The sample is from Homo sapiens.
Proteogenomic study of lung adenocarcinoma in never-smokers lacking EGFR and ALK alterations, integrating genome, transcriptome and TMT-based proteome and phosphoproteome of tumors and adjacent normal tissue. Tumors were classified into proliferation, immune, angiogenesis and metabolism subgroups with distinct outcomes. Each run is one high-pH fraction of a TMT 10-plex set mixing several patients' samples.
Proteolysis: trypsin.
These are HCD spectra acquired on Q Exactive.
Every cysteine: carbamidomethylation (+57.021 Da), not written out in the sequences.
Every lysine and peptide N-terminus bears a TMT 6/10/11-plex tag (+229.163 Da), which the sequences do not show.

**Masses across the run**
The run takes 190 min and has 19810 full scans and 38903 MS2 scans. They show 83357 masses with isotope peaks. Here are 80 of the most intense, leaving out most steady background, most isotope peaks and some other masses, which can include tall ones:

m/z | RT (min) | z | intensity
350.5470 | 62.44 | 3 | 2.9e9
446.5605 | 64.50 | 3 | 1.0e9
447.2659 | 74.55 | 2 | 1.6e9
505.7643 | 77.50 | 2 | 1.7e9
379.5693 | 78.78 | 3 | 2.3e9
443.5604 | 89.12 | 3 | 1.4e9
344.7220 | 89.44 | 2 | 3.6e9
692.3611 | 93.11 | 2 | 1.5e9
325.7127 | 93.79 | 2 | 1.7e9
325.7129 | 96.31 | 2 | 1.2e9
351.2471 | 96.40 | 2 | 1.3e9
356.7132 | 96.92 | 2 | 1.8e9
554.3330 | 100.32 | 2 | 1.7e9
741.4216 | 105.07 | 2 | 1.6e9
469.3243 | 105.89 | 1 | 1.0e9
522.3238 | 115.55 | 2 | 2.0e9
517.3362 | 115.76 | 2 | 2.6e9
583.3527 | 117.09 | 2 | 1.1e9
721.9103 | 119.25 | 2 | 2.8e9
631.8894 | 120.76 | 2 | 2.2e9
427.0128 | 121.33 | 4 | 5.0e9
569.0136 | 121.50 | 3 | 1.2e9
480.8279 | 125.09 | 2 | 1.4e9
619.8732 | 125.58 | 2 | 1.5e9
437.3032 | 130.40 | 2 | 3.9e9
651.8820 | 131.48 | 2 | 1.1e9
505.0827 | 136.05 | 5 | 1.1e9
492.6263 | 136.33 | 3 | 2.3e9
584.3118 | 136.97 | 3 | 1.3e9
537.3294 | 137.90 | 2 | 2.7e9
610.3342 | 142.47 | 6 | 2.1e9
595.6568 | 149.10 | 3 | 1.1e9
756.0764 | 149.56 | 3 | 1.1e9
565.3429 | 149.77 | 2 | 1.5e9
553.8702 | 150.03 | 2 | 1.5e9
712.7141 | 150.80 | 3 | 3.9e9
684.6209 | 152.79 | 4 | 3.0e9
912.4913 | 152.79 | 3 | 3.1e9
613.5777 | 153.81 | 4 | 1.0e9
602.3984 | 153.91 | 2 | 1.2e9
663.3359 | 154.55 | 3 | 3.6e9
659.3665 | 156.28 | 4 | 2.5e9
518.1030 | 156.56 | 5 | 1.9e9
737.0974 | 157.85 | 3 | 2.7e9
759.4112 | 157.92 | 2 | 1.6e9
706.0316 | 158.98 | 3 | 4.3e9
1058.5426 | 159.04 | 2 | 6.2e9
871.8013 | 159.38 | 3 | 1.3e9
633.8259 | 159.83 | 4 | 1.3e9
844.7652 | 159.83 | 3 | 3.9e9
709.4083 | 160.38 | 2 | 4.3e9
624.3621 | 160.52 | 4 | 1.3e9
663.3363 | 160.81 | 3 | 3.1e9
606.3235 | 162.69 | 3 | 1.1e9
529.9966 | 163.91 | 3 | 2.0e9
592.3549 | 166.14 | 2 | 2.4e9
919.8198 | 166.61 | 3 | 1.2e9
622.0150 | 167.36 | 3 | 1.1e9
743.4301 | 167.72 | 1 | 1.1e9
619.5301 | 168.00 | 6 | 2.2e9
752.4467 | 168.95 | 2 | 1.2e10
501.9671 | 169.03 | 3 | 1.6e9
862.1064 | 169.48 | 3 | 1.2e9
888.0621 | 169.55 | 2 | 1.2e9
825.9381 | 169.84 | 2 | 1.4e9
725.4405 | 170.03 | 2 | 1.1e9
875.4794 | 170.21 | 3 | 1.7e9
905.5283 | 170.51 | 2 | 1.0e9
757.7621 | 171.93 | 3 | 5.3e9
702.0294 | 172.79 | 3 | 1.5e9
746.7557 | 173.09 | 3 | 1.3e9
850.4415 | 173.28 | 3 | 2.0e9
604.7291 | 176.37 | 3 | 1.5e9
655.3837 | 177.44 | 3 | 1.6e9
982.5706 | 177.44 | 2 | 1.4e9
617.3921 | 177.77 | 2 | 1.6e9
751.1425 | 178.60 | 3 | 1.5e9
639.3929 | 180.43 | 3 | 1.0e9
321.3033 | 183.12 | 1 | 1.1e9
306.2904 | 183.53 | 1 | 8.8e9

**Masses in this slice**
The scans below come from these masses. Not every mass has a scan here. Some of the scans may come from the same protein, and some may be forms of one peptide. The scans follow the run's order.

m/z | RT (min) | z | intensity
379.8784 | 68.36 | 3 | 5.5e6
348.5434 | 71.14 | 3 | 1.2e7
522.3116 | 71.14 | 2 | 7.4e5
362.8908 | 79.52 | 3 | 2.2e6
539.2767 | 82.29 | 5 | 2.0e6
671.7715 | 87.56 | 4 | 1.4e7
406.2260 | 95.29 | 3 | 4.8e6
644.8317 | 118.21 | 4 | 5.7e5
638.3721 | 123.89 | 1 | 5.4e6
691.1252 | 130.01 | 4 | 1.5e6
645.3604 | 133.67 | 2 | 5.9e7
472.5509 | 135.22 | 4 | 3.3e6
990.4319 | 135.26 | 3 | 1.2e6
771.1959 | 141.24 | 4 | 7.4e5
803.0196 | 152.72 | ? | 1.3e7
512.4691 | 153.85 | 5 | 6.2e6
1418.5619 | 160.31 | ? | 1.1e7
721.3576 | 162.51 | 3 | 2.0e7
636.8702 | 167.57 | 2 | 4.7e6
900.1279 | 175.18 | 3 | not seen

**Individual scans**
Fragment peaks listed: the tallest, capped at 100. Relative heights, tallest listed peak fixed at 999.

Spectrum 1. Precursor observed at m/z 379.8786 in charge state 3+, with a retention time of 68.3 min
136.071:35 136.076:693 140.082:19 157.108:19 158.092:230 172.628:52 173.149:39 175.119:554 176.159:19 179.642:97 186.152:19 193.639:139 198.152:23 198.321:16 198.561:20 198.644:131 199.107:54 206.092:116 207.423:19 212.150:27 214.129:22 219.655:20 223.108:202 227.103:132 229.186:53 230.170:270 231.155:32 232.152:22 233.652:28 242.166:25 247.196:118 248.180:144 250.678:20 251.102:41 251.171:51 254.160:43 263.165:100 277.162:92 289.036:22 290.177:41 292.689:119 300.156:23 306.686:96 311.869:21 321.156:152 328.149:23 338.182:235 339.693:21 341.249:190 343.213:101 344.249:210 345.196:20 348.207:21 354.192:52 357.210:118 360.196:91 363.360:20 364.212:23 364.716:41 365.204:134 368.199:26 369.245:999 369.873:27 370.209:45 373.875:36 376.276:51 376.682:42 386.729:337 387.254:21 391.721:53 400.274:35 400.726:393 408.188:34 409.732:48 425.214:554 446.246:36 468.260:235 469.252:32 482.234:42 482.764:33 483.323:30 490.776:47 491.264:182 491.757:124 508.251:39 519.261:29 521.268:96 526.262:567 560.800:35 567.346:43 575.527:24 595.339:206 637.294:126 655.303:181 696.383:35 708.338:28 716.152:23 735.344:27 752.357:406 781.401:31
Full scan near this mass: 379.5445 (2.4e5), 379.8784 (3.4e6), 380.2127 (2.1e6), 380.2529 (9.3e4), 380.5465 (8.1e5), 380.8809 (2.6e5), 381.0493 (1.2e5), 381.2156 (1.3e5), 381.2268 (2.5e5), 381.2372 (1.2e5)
Annotation:
136.076	imm Y
526.262	y4
175.119	y1
425.214	y3
752.357	y6
400.726	b5^2
230.170	whole tag
338.182	y2
158.092	y1-17
595.339	b3-17
223.108	internal-SY-28
655.303	y5
321.156	y2-17
193.639	b1^2
227.103	internal-PE
637.294	y5-18
357.210	b4^2
306.686	b3^2
199.107	internal-PE-28
391.721	b5-18^2
376.682	y6^2
251.102	internal-SY
508.251	y4-18
373.875	prec-18^3
696.383	b4-17
408.188	y3-17
483.323	b2
233.652	b2-17^2
242.166	b2^2
328.149	internal-PET
348.207	b4-18^2
157.108	y1-18
Top hit: RPETSYR (secure)
Protein: Tenascin (TNC, P24821)

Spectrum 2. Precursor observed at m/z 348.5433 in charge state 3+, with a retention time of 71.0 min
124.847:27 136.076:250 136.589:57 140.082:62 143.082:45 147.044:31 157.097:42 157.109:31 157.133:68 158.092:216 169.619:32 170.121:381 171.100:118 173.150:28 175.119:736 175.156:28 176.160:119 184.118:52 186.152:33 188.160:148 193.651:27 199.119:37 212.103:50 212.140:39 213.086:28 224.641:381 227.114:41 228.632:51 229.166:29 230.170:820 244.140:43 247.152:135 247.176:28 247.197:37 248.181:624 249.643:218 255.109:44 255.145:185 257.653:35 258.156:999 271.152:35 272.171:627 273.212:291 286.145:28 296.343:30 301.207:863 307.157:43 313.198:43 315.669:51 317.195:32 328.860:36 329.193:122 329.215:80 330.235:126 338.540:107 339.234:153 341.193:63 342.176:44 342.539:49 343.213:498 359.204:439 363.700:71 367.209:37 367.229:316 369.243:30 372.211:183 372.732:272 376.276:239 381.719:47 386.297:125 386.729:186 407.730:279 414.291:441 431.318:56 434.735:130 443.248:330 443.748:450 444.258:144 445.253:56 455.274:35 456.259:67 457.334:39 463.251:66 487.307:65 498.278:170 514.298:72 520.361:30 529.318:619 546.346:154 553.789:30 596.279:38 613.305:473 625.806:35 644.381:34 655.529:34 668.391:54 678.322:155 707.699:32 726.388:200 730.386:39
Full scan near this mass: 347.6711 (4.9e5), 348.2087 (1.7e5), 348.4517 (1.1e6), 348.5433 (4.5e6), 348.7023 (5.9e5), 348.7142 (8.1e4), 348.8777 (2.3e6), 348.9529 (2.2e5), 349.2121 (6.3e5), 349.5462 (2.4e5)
Annotation:
258.156	y4^2
301.207	b1
230.170	whole tag
175.119	y1
272.171	y2
529.318	b3
343.213	b4^2
613.305	y5-17
414.291	b2
359.204	y3
273.212	a1
249.643	y4-17^2
158.092	y1-17
726.388	y6-17
386.729	b5^2
255.145	y2-17
372.211	y6^2
498.278	y4-17
386.297	a2
171.100	y3-18^2
363.700	y6-17^2
341.193	y3-18
136.589	y2^2
668.391	b4-17
315.669	y5^2
342.539	prec-18^3
342.176	y3-17
244.140	internal-RS
307.157	y5-17^2
157.109	y1-18
Top hit: ALDRSPR (secure)
Protein: Myosin-14 (MYH14, Q7Z406)

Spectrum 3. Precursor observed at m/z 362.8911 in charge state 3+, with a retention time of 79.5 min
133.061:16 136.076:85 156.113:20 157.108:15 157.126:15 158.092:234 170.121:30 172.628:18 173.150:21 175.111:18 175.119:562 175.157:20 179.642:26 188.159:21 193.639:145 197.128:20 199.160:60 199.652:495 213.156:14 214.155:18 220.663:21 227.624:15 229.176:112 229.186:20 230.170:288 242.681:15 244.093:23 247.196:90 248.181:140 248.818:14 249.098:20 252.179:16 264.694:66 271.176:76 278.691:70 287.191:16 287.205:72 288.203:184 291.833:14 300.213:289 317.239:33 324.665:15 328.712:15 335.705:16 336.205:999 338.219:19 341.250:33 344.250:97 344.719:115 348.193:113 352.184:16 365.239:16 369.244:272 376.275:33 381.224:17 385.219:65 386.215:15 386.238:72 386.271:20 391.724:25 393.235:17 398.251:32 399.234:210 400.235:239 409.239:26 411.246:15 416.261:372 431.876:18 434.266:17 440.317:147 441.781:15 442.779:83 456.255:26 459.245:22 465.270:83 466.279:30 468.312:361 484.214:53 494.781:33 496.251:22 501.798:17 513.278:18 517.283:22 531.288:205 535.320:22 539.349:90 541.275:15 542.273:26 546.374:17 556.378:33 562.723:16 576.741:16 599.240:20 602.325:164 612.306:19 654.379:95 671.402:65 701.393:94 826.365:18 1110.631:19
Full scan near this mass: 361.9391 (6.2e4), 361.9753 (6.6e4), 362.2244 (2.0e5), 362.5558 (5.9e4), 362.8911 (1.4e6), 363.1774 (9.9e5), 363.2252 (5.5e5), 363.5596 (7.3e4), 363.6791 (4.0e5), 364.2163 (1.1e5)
Annotation:
336.205	b4^2
175.119	y1
416.261	y3
468.312	b2-17
230.170	whole tag
400.235	b5^2
158.092	y1-17
399.234	y3-17
531.288	y4
288.203	y2
602.325	y5
193.639	b1^2
654.379	b4-17
701.393	y6
539.349	b3-17
271.176	y2-17
278.691	b3^2
671.402	b4
556.378	b3
398.251	y3-18
391.724	b5-17^2
244.093	internal-DQ
386.271	b1
513.278	y4-18
157.108	y1-18
Top hit: RVADQLR (secure)
Protein: Myosin-14 (MYH14, Q7Z406)

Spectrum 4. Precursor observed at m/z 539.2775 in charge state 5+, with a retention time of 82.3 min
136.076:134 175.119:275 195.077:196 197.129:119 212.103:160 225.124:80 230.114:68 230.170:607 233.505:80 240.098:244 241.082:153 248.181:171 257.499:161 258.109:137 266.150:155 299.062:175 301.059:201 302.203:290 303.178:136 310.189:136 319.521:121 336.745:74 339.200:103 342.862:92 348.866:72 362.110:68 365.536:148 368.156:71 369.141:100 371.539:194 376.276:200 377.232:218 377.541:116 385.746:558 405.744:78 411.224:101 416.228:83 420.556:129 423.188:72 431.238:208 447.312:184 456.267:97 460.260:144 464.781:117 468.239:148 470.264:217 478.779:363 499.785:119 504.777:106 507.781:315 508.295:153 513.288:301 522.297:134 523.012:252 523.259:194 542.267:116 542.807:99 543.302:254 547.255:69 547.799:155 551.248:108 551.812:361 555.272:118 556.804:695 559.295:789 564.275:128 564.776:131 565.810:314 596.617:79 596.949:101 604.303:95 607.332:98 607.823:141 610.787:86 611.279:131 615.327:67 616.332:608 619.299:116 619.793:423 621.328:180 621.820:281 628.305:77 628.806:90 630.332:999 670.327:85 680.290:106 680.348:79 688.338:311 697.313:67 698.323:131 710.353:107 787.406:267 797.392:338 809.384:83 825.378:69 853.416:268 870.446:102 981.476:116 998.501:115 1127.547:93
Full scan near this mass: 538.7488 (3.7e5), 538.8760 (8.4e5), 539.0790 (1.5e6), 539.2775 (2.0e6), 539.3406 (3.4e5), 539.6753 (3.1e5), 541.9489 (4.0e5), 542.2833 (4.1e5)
Annotation:
630.332	b9^2
559.295	y4
556.804	b8-18^2
230.170	whole tag
385.746	b4^2
478.779	b6^2
565.810	b8^2
688.338	y5
513.288	b7-18^2
621.820	b9-17^2
175.119	y1
787.406	y6
377.232	b4-17^2
470.264	b6-17^2
431.238	y3
621.328	b9-18^2
257.499	b4^3
303.178	y2
522.297	b7^2
420.556	b9^3
319.521	b6^3
542.267	y4-17
377.541	b8^3
998.501	y8-64
870.446	b13-18^2
1127.547	y9-64
670.327	y5-18
405.744	b5-17^2
Top hit: RRLDGESSELQEQM(ox)VEQQQR with an M+1 precursor (probable)
Protein: Myosin-14 (MYH14, Q7Z406)

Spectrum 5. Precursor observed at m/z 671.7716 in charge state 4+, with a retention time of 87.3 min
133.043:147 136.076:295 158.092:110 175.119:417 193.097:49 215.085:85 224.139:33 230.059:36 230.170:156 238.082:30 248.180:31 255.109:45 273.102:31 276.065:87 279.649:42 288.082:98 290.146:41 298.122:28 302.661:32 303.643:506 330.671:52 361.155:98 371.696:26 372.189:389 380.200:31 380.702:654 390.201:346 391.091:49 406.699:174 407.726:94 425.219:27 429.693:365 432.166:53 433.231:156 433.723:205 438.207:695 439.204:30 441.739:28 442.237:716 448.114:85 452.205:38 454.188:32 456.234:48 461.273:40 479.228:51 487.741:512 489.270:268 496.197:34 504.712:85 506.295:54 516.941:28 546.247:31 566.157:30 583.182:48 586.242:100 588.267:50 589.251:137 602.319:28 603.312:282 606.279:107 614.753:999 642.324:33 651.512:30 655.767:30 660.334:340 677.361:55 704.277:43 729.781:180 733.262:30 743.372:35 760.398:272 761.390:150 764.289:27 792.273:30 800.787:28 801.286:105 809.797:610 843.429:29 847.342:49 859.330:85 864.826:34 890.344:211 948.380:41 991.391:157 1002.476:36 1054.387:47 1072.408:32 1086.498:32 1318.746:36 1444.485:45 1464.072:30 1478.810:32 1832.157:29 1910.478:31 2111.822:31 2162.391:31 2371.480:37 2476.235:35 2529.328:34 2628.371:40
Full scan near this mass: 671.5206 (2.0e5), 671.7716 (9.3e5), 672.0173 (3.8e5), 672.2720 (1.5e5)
Annotation:
614.753	y10^2
809.797	y13^2
303.643	y4^2
175.119	y1
390.201	b1
660.334	b4
136.076	imm Y
603.312	b3
489.270	b2
890.344	y7-17
729.781	y12^2
991.391	y8-17
230.170	whole tag
133.043	imm C(cam)
589.251	y4-17
158.092	y1-17
606.279	y4
801.286	y13-17^2
586.242	y9^2
288.082	internal-DDG
361.155	y5^2
276.065	internal-CD
448.114	internal-CDDG
859.330	y14^2
504.712	y8^2
432.166	internal-DCR
588.267	y4-18
391.091	internal-CDD
704.277	y5-17
290.146	y2
461.273	a2
1002.476	b7-64
743.372	b5-64
496.197	y8-17^2
642.324	b4-18
454.188	y7^2
655.767	prec-64^4
800.787	y13-18^2
Top hit: CVNGM(ox)CVCDDGYTGEDCRDR (probable)
Protein: Tenascin (TNC, P24821)

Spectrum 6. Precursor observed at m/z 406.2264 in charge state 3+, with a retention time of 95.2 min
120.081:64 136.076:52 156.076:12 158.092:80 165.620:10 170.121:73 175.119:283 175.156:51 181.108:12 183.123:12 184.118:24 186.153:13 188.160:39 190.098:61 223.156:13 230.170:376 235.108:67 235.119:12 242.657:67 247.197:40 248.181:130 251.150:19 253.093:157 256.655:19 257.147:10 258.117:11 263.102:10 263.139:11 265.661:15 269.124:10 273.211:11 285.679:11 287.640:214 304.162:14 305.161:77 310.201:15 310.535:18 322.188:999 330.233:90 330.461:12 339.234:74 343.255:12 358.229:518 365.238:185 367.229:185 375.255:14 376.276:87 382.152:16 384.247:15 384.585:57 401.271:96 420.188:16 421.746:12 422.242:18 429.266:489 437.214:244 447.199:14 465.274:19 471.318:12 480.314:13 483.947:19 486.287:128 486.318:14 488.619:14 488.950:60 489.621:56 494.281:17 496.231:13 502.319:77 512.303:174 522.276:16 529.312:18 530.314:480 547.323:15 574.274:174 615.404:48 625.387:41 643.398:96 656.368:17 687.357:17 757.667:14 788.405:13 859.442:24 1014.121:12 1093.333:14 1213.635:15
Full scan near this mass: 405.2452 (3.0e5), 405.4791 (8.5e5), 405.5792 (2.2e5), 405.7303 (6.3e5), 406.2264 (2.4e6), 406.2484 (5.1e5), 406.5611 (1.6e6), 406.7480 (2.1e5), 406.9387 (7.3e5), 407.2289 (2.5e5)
Annotation:
322.188	y2
358.229	b1
429.266	b2
530.314	b3
230.170	whole tag
175.119	y1
437.214	y3
287.640	y4^2
574.274	y4
512.303	b3-18
253.093	internal-HD
401.271	a2
643.398	b4
330.233	a1
158.092	y1-17
502.319	a3
305.161	y2-17
235.108	internal-DF-28
120.081	imm F
615.404	a4
625.387	b4-18
859.442	y7
251.150	internal-LH
687.357	y5
420.188	y3-17
788.405	y6
223.156	internal-LH-28
263.102	internal-DF
Top hit: QATLHDFR (secure)
Protein: Pulmonary surfactant-associated protein A1 (SFTPA1, Q8IWL2) (or a close relative)

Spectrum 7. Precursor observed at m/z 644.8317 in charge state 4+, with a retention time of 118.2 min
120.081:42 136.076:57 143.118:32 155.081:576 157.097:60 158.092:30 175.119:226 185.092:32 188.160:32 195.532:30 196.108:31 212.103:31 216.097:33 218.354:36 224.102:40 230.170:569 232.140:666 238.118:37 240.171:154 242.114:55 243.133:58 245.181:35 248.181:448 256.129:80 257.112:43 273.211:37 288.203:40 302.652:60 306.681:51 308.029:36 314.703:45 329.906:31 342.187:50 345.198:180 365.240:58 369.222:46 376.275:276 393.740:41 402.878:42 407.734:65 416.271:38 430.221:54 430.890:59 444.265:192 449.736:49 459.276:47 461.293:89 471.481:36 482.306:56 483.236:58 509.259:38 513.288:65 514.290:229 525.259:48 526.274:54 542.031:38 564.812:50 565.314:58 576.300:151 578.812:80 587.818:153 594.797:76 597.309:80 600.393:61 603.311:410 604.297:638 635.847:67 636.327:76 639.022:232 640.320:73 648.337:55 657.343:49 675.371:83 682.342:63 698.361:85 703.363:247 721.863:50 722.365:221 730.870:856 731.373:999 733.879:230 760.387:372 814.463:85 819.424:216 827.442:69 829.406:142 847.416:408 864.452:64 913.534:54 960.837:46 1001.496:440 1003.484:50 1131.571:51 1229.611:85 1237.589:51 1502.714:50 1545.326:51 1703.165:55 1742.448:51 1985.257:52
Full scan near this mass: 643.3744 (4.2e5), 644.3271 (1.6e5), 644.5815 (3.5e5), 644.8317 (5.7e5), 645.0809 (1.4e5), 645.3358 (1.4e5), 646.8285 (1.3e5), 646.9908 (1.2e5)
Annotation:
731.373	y15^2 isotope
730.870	y15^2
232.140	y2
604.297	b3
155.081	internal-PG
230.170	whole tag
1001.496	b8
603.311	y12^2
847.416	b6
760.387	b5
703.363	b4
175.119	y1
722.365	y15-17^2
819.424	a6
444.265	b2
345.198	b1
576.300	a3
829.406	b6-18
675.371	a4
256.129	internal-PGT
594.797	y12-17^2
640.320	y6-17
827.442	y8
864.452	y18^2
682.342	y14^2
157.097	internal-VG
243.133	y4-18^2
242.114	internal-GSP
526.274	y10^2
721.863	y15-18^2
657.343	y6
224.102	internal-GSP-18
416.271	a2
238.118	internal-PGT-18
185.092	internal-SP
158.092	y1-17
Top hit: DVCVGSPGIPGTPGSHGLPGRDGR with an M+2 precursor (secure)
Protein: Pulmonary surfactant-associated protein A1 (SFTPA1, Q8IWL2) (or a close relative)

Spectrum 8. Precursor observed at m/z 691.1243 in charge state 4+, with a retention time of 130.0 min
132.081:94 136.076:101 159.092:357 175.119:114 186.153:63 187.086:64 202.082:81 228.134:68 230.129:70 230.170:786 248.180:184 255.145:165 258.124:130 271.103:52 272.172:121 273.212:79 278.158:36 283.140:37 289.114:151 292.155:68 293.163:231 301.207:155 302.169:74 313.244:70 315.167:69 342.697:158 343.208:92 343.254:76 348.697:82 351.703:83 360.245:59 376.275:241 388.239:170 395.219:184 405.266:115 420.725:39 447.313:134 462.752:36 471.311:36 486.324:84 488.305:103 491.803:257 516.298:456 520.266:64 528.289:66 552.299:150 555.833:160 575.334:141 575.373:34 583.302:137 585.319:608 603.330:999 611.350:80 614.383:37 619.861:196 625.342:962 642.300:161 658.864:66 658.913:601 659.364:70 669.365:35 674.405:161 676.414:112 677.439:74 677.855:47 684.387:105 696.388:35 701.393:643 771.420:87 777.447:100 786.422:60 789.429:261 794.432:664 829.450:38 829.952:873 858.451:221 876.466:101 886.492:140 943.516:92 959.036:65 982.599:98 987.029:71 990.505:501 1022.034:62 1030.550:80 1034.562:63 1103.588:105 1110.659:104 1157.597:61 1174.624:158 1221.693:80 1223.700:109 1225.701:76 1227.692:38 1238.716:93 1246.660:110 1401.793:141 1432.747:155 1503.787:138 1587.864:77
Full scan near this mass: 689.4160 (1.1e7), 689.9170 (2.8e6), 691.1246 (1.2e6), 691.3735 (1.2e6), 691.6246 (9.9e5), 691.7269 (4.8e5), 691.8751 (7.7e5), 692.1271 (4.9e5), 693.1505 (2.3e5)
Annotation:
603.330	b4
625.342	y6
829.952	y12^2
230.170	whole tag
794.432	y11^2
701.393	y10^2
585.319	b4-18
990.505	b8
516.298	b3
159.092	imm W
789.429	b6
491.803	y7^2
858.451	b7-18
619.861	y9^2
388.239	b2
255.145	y2-17
555.833	y8^2
1174.624	b10
301.207	b1
289.114	internal-SSN
575.334	a4
886.492	y13^2
258.124	internal-AW
272.172	y2
175.119	y1
1103.588	b9
684.387	b5-18
1110.659	y8
488.305	a3
136.076	imm Y
876.466	b7
777.447	internal-YQQK
982.599	y7
1238.716	y9
943.516	y14^2
343.208	y3
771.420	b6-18
486.324	internal-QK
202.082	internal-SN
1221.693	y9-17
1030.550	y16^2
611.350	y9-17^2
273.212	a1
1587.864	y11
987.029	y15^2
230.129	internal-AW-28
315.167	internal-QSV
228.134	internal-NL
528.289	y5
1022.034	y16-17^2
1157.597	b10-17
360.245	a2
271.103	internal-SSN-18
283.140	internal-PGQ
614.383	internal-QQK
Top hit: ASQSVSSNLAWYQQKPGQAPR (secure)
Protein: Immunoglobulin kappa variable 3D-15 (IGKV3D-15, A0A087WSY6) (or a close relative)

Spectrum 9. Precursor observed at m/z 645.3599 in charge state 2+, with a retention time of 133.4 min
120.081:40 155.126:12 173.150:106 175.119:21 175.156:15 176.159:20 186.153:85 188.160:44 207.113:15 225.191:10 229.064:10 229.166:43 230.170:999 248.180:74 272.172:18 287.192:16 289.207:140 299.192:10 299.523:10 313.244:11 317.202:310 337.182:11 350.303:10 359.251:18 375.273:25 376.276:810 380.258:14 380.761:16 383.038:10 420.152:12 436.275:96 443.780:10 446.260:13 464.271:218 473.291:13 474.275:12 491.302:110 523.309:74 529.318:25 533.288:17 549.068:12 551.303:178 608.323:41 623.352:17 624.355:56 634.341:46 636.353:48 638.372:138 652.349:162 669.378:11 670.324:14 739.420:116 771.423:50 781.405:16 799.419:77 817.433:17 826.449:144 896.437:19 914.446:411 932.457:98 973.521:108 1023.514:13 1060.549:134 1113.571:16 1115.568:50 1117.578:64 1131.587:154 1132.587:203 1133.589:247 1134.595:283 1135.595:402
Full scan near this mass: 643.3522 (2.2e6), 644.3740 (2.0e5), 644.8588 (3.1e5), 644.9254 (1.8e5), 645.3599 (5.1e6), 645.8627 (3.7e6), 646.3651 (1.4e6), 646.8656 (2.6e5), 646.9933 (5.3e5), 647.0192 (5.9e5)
Annotation:
230.170	whole tag
376.276	y1
914.446	b6
317.202	b1
464.271	b2
551.303	b3
652.349	b4
826.449	y5
289.207	a1
638.372	y3
739.420	y4
491.302	y2
973.521	y6
436.275	a2
799.419	b5
523.309	a3
624.355	a4
771.423	a5
636.353	prec-18^2
634.341	b4-18
120.081	imm F
896.437	b6-18
359.251	y1-17
533.288	b3-18
781.405	b5-18
446.260	b2-18
473.291	y2-18
474.275	y2-17
Top hit: SFSTFDK (secure)
Protein: Tenascin (TNC, P24821)

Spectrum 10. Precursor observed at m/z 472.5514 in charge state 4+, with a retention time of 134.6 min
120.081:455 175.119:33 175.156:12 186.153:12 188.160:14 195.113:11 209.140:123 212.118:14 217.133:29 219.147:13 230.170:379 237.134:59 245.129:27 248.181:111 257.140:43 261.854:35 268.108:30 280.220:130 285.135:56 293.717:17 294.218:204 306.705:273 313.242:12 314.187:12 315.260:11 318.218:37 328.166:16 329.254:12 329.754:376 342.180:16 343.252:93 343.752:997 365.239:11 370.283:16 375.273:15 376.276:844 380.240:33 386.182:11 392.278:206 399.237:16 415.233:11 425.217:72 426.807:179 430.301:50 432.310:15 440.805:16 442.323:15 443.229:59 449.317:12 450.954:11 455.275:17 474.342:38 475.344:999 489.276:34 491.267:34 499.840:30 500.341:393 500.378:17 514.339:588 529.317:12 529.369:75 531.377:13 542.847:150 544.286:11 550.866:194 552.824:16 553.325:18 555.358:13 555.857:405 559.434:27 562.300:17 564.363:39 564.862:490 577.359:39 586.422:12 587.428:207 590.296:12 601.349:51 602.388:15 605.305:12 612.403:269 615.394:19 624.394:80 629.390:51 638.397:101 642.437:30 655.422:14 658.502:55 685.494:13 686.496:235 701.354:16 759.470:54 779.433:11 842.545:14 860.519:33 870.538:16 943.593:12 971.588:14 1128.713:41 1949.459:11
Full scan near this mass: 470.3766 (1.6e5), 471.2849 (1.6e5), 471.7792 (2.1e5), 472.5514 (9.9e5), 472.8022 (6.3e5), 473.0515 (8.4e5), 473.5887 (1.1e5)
Annotation:
475.344	y2
343.752	b2^2
376.276	y1
514.339	b5^2
564.862	b6^2
120.081	imm F
555.857	b6-18^2
230.170	whole tag
306.705	y3^2
612.403	y3
686.496	b2
587.428	b1
392.278	b3^2
294.218	b1^2
209.140	internal-HV-28
638.397	b7^2
237.134	internal-HV
443.229	internal-PPFT
285.135	internal-FH
658.502	a2
759.470	y4
601.349	y8^2
629.390	b7-18^2
257.140	internal-FH-28
1128.713	b6
860.519	y5
380.240	y4^2
217.133	internal-PF-28
559.434	a1
245.129	internal-PF
553.325	y7^2 isotope
440.805	b4^2
552.824	y7^2
342.180	internal-PPF
590.296	internal-PPFTF
195.113	internal-PP
386.182	internal-TFH
Top hit: KVPPFTFHVK (secure)
Protein: Caveolae-associated protein 1 (CAVIN1, Q6NZI2)

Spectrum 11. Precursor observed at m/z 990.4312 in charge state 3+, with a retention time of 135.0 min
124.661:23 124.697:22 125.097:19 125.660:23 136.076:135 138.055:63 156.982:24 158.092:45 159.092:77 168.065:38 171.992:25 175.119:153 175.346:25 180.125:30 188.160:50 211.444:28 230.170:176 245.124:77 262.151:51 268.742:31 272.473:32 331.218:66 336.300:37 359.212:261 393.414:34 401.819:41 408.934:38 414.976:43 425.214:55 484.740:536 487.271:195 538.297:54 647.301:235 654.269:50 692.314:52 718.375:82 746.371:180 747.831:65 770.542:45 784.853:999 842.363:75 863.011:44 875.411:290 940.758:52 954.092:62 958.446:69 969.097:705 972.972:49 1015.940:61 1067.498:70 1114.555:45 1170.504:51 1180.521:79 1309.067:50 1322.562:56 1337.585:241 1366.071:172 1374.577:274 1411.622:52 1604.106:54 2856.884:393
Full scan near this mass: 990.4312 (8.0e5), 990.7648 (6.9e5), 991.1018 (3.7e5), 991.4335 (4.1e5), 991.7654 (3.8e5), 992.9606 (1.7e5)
Annotation:
784.853	y12^2
969.097	prec-64^3
484.740	y7^2
875.411	b5
359.212	b1
1337.585	b9-64
647.301	b3
487.271	b2
746.371	b4
230.170	whole tag
175.119	y1
136.076	imm Y
718.375	a4
1180.521	y9-17
245.124	y2-17
159.092	imm W
842.363	y13^2
958.446	b6-64
331.218	a1
747.831	y11-17^2
425.214	y3
538.297	y4
692.314	y10^2
262.151	y2
158.092	y1-17
Top hit: EQCVEM(ox)YTDGQWNDRNCLYSR (secure)
Protein: Pulmonary surfactant-associated protein A1 (SFTPA1, Q8IWL2) (or a close relative)

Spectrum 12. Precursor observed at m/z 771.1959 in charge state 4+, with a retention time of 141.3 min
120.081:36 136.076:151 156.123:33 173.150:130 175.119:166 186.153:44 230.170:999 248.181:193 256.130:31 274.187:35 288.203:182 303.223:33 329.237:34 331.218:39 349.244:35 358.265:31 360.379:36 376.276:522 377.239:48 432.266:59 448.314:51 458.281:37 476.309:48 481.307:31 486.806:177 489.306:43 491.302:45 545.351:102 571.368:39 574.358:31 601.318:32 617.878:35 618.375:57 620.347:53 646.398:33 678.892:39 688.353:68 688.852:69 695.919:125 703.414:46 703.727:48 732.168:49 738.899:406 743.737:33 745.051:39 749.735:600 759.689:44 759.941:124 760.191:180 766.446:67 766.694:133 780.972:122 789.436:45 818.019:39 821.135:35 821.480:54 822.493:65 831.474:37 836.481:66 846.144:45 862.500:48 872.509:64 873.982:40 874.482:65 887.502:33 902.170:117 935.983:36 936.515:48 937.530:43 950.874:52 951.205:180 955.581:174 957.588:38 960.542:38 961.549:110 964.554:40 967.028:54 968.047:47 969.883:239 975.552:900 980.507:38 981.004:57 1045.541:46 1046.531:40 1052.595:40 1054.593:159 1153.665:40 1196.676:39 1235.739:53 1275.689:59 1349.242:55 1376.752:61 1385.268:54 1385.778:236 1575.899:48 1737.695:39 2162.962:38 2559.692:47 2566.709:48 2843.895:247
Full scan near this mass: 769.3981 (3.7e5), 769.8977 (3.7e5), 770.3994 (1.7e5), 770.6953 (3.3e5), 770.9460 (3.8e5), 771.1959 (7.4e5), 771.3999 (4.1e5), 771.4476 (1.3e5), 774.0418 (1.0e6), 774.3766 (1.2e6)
Annotation:
230.170	whole tag
376.276	y1
486.806	b7^2
955.581	b7-17
1054.593	y16^2
136.076	imm Y
766.694	prec-17^4 isotope
695.919	y9^2
780.972	y11^2
902.170	b22^3
545.351	b3
766.446	prec-17^4
874.482	b15^2 isotope
432.266	b2
618.375	y7^2 isotope
967.028	b17^2
620.347	y3
862.500	y12^2
703.414	b5
491.302	y2
489.306	y4^2
873.982	b15^2
331.218	b1
678.892	b11^2
617.878	y7^2
303.223	a1
646.398	b4
256.130	internal-PGT
358.265	y1-18
574.358	y6^2
Top hit: TTLTGLRPGTEYGIGVSAVKEDK with an M+2 precursor (secure)
Protein: Tenascin (TNC, P24821)

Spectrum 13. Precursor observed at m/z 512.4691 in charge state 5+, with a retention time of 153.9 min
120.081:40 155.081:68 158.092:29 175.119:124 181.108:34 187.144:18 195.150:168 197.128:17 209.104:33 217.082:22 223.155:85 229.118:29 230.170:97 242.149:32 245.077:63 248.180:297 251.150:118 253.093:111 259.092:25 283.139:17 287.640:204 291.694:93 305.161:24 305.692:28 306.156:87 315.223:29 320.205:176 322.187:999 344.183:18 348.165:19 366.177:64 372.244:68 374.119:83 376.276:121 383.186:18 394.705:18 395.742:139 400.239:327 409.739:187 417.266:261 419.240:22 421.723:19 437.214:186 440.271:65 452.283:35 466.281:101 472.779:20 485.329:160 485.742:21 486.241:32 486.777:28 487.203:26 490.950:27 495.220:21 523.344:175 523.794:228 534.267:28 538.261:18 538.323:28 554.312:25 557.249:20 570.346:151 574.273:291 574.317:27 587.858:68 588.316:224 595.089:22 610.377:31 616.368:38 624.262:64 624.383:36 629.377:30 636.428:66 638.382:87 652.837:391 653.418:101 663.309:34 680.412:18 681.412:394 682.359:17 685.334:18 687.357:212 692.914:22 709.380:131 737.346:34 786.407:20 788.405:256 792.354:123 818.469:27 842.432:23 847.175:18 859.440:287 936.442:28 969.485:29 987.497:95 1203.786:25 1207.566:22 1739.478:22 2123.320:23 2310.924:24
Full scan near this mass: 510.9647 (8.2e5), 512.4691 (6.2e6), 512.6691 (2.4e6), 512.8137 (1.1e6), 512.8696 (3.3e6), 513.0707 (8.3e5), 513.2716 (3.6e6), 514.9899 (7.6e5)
Relative to scan 6, the neutral mass is about 1341.65 Da heavier. The peaks in common include scan 6's y1, y2, y3, y4, y4^2, y5, y6 and y7.
Annotation:
322.187	y2
400.239	b2
574.273	y4
859.440	y7
788.405	y6
687.357	y5
287.640	y4^2
437.214	y3
175.119	y1
230.170	whole tag
987.497	y8
306.156	internal-PAH
374.119	internal-DEE
372.244	a2
366.177	internal-HLD
120.081	imm F
663.309	internal-PAHLDE
737.346	y12^2
158.092	y1-17
969.485	y8-18
534.267	internal-PAHLD
486.777	b8^2
487.203	internal-LDEE
554.312	b4
305.161	y2-17
419.240	internal-LPAH
485.742	y8-17^2
495.220	internal-HLDE
557.249	y4-17
394.705	y6^2
344.183	y5^2
Top hit: GP(ox)PGLPAHLDEELQATLHDFR (uncertain); or GPP(ox)GLPAHLDEELQATLHDFR (outside chance)
Same sequence; the site is what is uncertain.
Protein: Pulmonary surfactant-associated protein A1 (SFTPA1, Q8IWL2) (or a close relative), if the peptide is right

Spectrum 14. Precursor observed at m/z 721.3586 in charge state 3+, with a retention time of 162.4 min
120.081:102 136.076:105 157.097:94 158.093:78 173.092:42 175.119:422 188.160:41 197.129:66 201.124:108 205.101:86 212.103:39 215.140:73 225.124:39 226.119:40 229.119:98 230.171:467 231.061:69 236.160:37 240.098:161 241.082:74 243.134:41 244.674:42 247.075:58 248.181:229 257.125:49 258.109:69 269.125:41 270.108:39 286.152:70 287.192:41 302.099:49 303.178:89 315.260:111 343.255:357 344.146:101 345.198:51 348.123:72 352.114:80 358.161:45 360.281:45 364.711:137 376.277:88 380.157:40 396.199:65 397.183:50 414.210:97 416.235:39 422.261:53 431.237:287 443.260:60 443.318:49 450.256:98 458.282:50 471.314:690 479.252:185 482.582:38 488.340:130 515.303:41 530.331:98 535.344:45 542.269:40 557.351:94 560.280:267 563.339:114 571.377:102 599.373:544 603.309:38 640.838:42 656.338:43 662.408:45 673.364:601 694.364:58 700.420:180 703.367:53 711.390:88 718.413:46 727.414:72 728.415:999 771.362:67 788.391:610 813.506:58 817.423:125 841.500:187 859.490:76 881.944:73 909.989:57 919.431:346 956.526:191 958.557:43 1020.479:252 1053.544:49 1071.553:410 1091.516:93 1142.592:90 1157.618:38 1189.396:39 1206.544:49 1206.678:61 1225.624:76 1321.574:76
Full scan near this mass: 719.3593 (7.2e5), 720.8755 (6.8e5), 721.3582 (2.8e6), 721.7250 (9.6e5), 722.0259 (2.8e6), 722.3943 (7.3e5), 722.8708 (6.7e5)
Annotation:
728.415	b4
471.314	b2
788.391	y6
673.364	y5
599.373	b3
230.171	whole tag
175.119	y1
1071.553	b7
343.255	b1
919.431	y7
431.237	y3
560.280	y4
1020.479	y8
956.526	b6
841.500	b5
700.420	a4
240.098	internal-QE-18
315.260	a1
201.124	internal-LD-28
571.377	a3
344.146	internal-LDD
229.119	internal-LD
414.210	y3-17
1091.516	y9
1142.592	b8
303.178	y2
711.390	b4-17
158.093	y1-17
1321.574	y11
1225.624	b9-18
215.140	internal-EL-28
348.123	internal-TMD
286.152	y2-17
258.109	internal-QE
231.061	internal-DD
771.362	y6-17
813.506	a5
247.075	internal-MD
302.099	internal-DDA
1206.544	y10
257.125	internal-QQ
1053.544	b7-18
443.318	a2
358.161	internal-ELD
656.338	y5-17
173.092	internal-AT
243.134	internal-EL
542.269	y4-18
225.124	internal-EL-18
Top hit: LQQELDDATMDLEQQR (secure)
Protein: Myosin-14 (MYH14, Q7Z406)
Probably mixed in: DAVRGNDTFVTLDEILR (3+, m/z 721.72): b2 416.235, b3 515.303, y4 530.331, y7 859.490, y8 958.557, y10 1206.678

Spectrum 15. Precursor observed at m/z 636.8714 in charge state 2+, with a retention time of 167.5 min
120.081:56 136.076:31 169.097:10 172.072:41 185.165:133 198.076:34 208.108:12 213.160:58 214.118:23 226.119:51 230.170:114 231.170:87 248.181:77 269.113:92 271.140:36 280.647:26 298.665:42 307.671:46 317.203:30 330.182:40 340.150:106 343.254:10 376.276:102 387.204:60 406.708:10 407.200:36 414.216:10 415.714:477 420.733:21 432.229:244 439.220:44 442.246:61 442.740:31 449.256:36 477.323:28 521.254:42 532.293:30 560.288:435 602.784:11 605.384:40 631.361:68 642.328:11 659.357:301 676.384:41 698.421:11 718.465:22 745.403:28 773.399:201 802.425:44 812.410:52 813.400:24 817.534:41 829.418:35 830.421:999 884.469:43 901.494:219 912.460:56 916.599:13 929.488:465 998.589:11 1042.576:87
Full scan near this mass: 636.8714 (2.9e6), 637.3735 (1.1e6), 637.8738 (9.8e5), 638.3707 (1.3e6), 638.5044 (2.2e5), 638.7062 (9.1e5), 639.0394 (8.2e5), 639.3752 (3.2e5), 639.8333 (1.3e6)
Annotation:
830.421	b6
929.488	b7
560.288	b3
659.357	b4
432.229	b2
901.494	a7
773.399	b5
230.170	whole tag
1042.576	b8
231.170	y2
631.361	a4
213.160	y2-18
912.460	b7-17
812.410	b6-18
802.425	a6
172.072	internal-NG
271.140	internal-VNG
532.293	a3
317.203	b1
745.403	a5
813.400	b6-17
214.118	internal-VN
642.328	b4-17
414.216	b2-18
Top hit: SDQVNGVLVL (secure)
Protein: Caveolae-associated protein 1 (CAVIN1, Q6NZI2)

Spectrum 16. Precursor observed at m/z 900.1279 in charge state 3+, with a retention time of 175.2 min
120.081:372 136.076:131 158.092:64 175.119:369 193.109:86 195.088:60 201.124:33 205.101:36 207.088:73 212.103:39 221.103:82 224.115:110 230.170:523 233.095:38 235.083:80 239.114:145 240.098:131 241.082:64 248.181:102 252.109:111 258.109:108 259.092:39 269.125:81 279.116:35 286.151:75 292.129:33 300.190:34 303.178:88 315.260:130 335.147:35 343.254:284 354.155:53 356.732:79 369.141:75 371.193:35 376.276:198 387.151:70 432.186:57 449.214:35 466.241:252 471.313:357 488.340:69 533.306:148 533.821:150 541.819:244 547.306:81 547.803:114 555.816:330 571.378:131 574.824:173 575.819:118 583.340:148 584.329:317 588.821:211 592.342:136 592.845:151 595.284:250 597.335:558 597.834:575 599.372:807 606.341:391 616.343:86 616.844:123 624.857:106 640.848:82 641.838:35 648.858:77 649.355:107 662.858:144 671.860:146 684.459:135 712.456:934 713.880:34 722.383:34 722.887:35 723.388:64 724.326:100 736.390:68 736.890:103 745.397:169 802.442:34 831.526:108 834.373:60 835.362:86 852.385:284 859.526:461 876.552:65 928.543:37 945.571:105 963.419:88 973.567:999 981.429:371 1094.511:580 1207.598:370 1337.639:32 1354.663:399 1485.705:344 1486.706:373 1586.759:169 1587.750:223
Annotation:
973.567	b6
712.456	b4
599.372	b3
1094.511	y8
597.834	b8-18^2 isotope
597.335	b8-18^2
230.170	whole tag
859.526	b5
606.341	b8^2
120.081	imm F
981.429	y7
175.119	y1
471.313	b2
555.816	b7^2
343.254	b1
852.385	y6
466.241	y3
595.284	y4
239.114	internal-HT
684.459	a4
571.378	a3
240.098	internal-EQ-18
136.076	imm Y
315.260	a1
252.109	internal-NH
224.115	internal-NH-28
831.526	a5
258.109	internal-EQ
945.571	a6
724.326	y5
303.178	y2
963.419	y7-18
835.362	y6-17
221.103	internal-HT-18
547.306	b7-17^2
286.151	y2-17
369.141	internal-EQE-18
387.151	internal-EQE
158.092	y1-17
241.082	internal-EE-18
834.373	y6-18
354.155	y5-17^2
259.092	internal-EE
371.193	internal-LEQ
449.214	y3-17
292.129	internal-YQ
Top hit: LQQLFNHTM(ox)FVLEQEEYQR (probable)
Protein: Myosin-14 (MYH14, Q7Z406)

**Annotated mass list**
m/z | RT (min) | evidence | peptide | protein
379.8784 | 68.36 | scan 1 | RPETSYR | TNC
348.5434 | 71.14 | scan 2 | ALDRSPR | MYH14
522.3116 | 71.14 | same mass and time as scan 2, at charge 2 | ALDRSPR | MYH14
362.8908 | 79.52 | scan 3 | RVADQLR | MYH14
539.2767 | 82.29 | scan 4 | RRLDGESSELQEQM(ox)VEQQQR with an M+1 precursor | MYH14
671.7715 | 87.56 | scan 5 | CVNGM(ox)CVCDDGYTGEDCRDR | TNC
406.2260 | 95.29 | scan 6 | QATLHDFR | SFTPA1 (or a close relative)
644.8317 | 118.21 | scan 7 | DVCVGSPGIPGTPGSHGLPGRDGR with an M+2 precursor | SFTPA1 (or a close relative)
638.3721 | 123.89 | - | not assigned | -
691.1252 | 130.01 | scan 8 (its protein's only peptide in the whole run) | ASQSVSSNLAWYQQKPGQAPR | IGKV3D-15 (or a close relative) (rests on one peptide)
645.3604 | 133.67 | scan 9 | SFSTFDK | TNC
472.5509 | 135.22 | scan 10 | KVPPFTFHVK | CAVIN1
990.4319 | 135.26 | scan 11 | EQCVEM(ox)YTDGQWNDRNCLYSR | SFTPA1 (or a close relative)
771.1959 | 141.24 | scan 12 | TTLTGLRPGTEYGIGVSAVKEDK with an M+2 precursor | TNC
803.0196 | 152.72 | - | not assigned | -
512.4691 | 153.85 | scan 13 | GP(ox)PGLPAHLDEELQATLHDFR (uncertain) | SFTPA1 (or a close relative), if the peptide is right
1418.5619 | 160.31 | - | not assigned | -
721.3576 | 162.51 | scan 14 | LQQELDDATMDLEQQR | MYH14
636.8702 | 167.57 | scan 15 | SDQVNGVLVL | CAVIN1
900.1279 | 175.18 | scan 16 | LQQLFNHTM(ox)FVLEQEEYQR | MYH14

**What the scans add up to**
- Scans 1, 5, 9 and 12: 4 peptides of Tenascin (TNC, P24821). These scans cover residues 480-499, 763-769, 950-972 and 2121-2127 of its 2201 residues.
- Scans 2, 3, 4, 14 and 16: 5 peptides of Myosin-14 (MYH14, Q7Z406). These scans cover residues 462-468, 502-520, 1075-1094, 1442-1457 and 1880-1886 of its 1995 residues.
- Scans 6, 7 and 11: 3 peptides of Pulmonary surfactant-associated protein A1 (SFTPA1, Q8IWL2). These scans cover residues 24-47, 108-115 and 222-242 of its 248 residues. Each could also come from a close relative. Scan 13 may belong here too.
- Scans 10 and 15: 2 peptides of Caveolae-associated protein 1 (CAVIN1, Q6NZI2). These scans cover residues 46-55 and 317-326 of its 390 residues.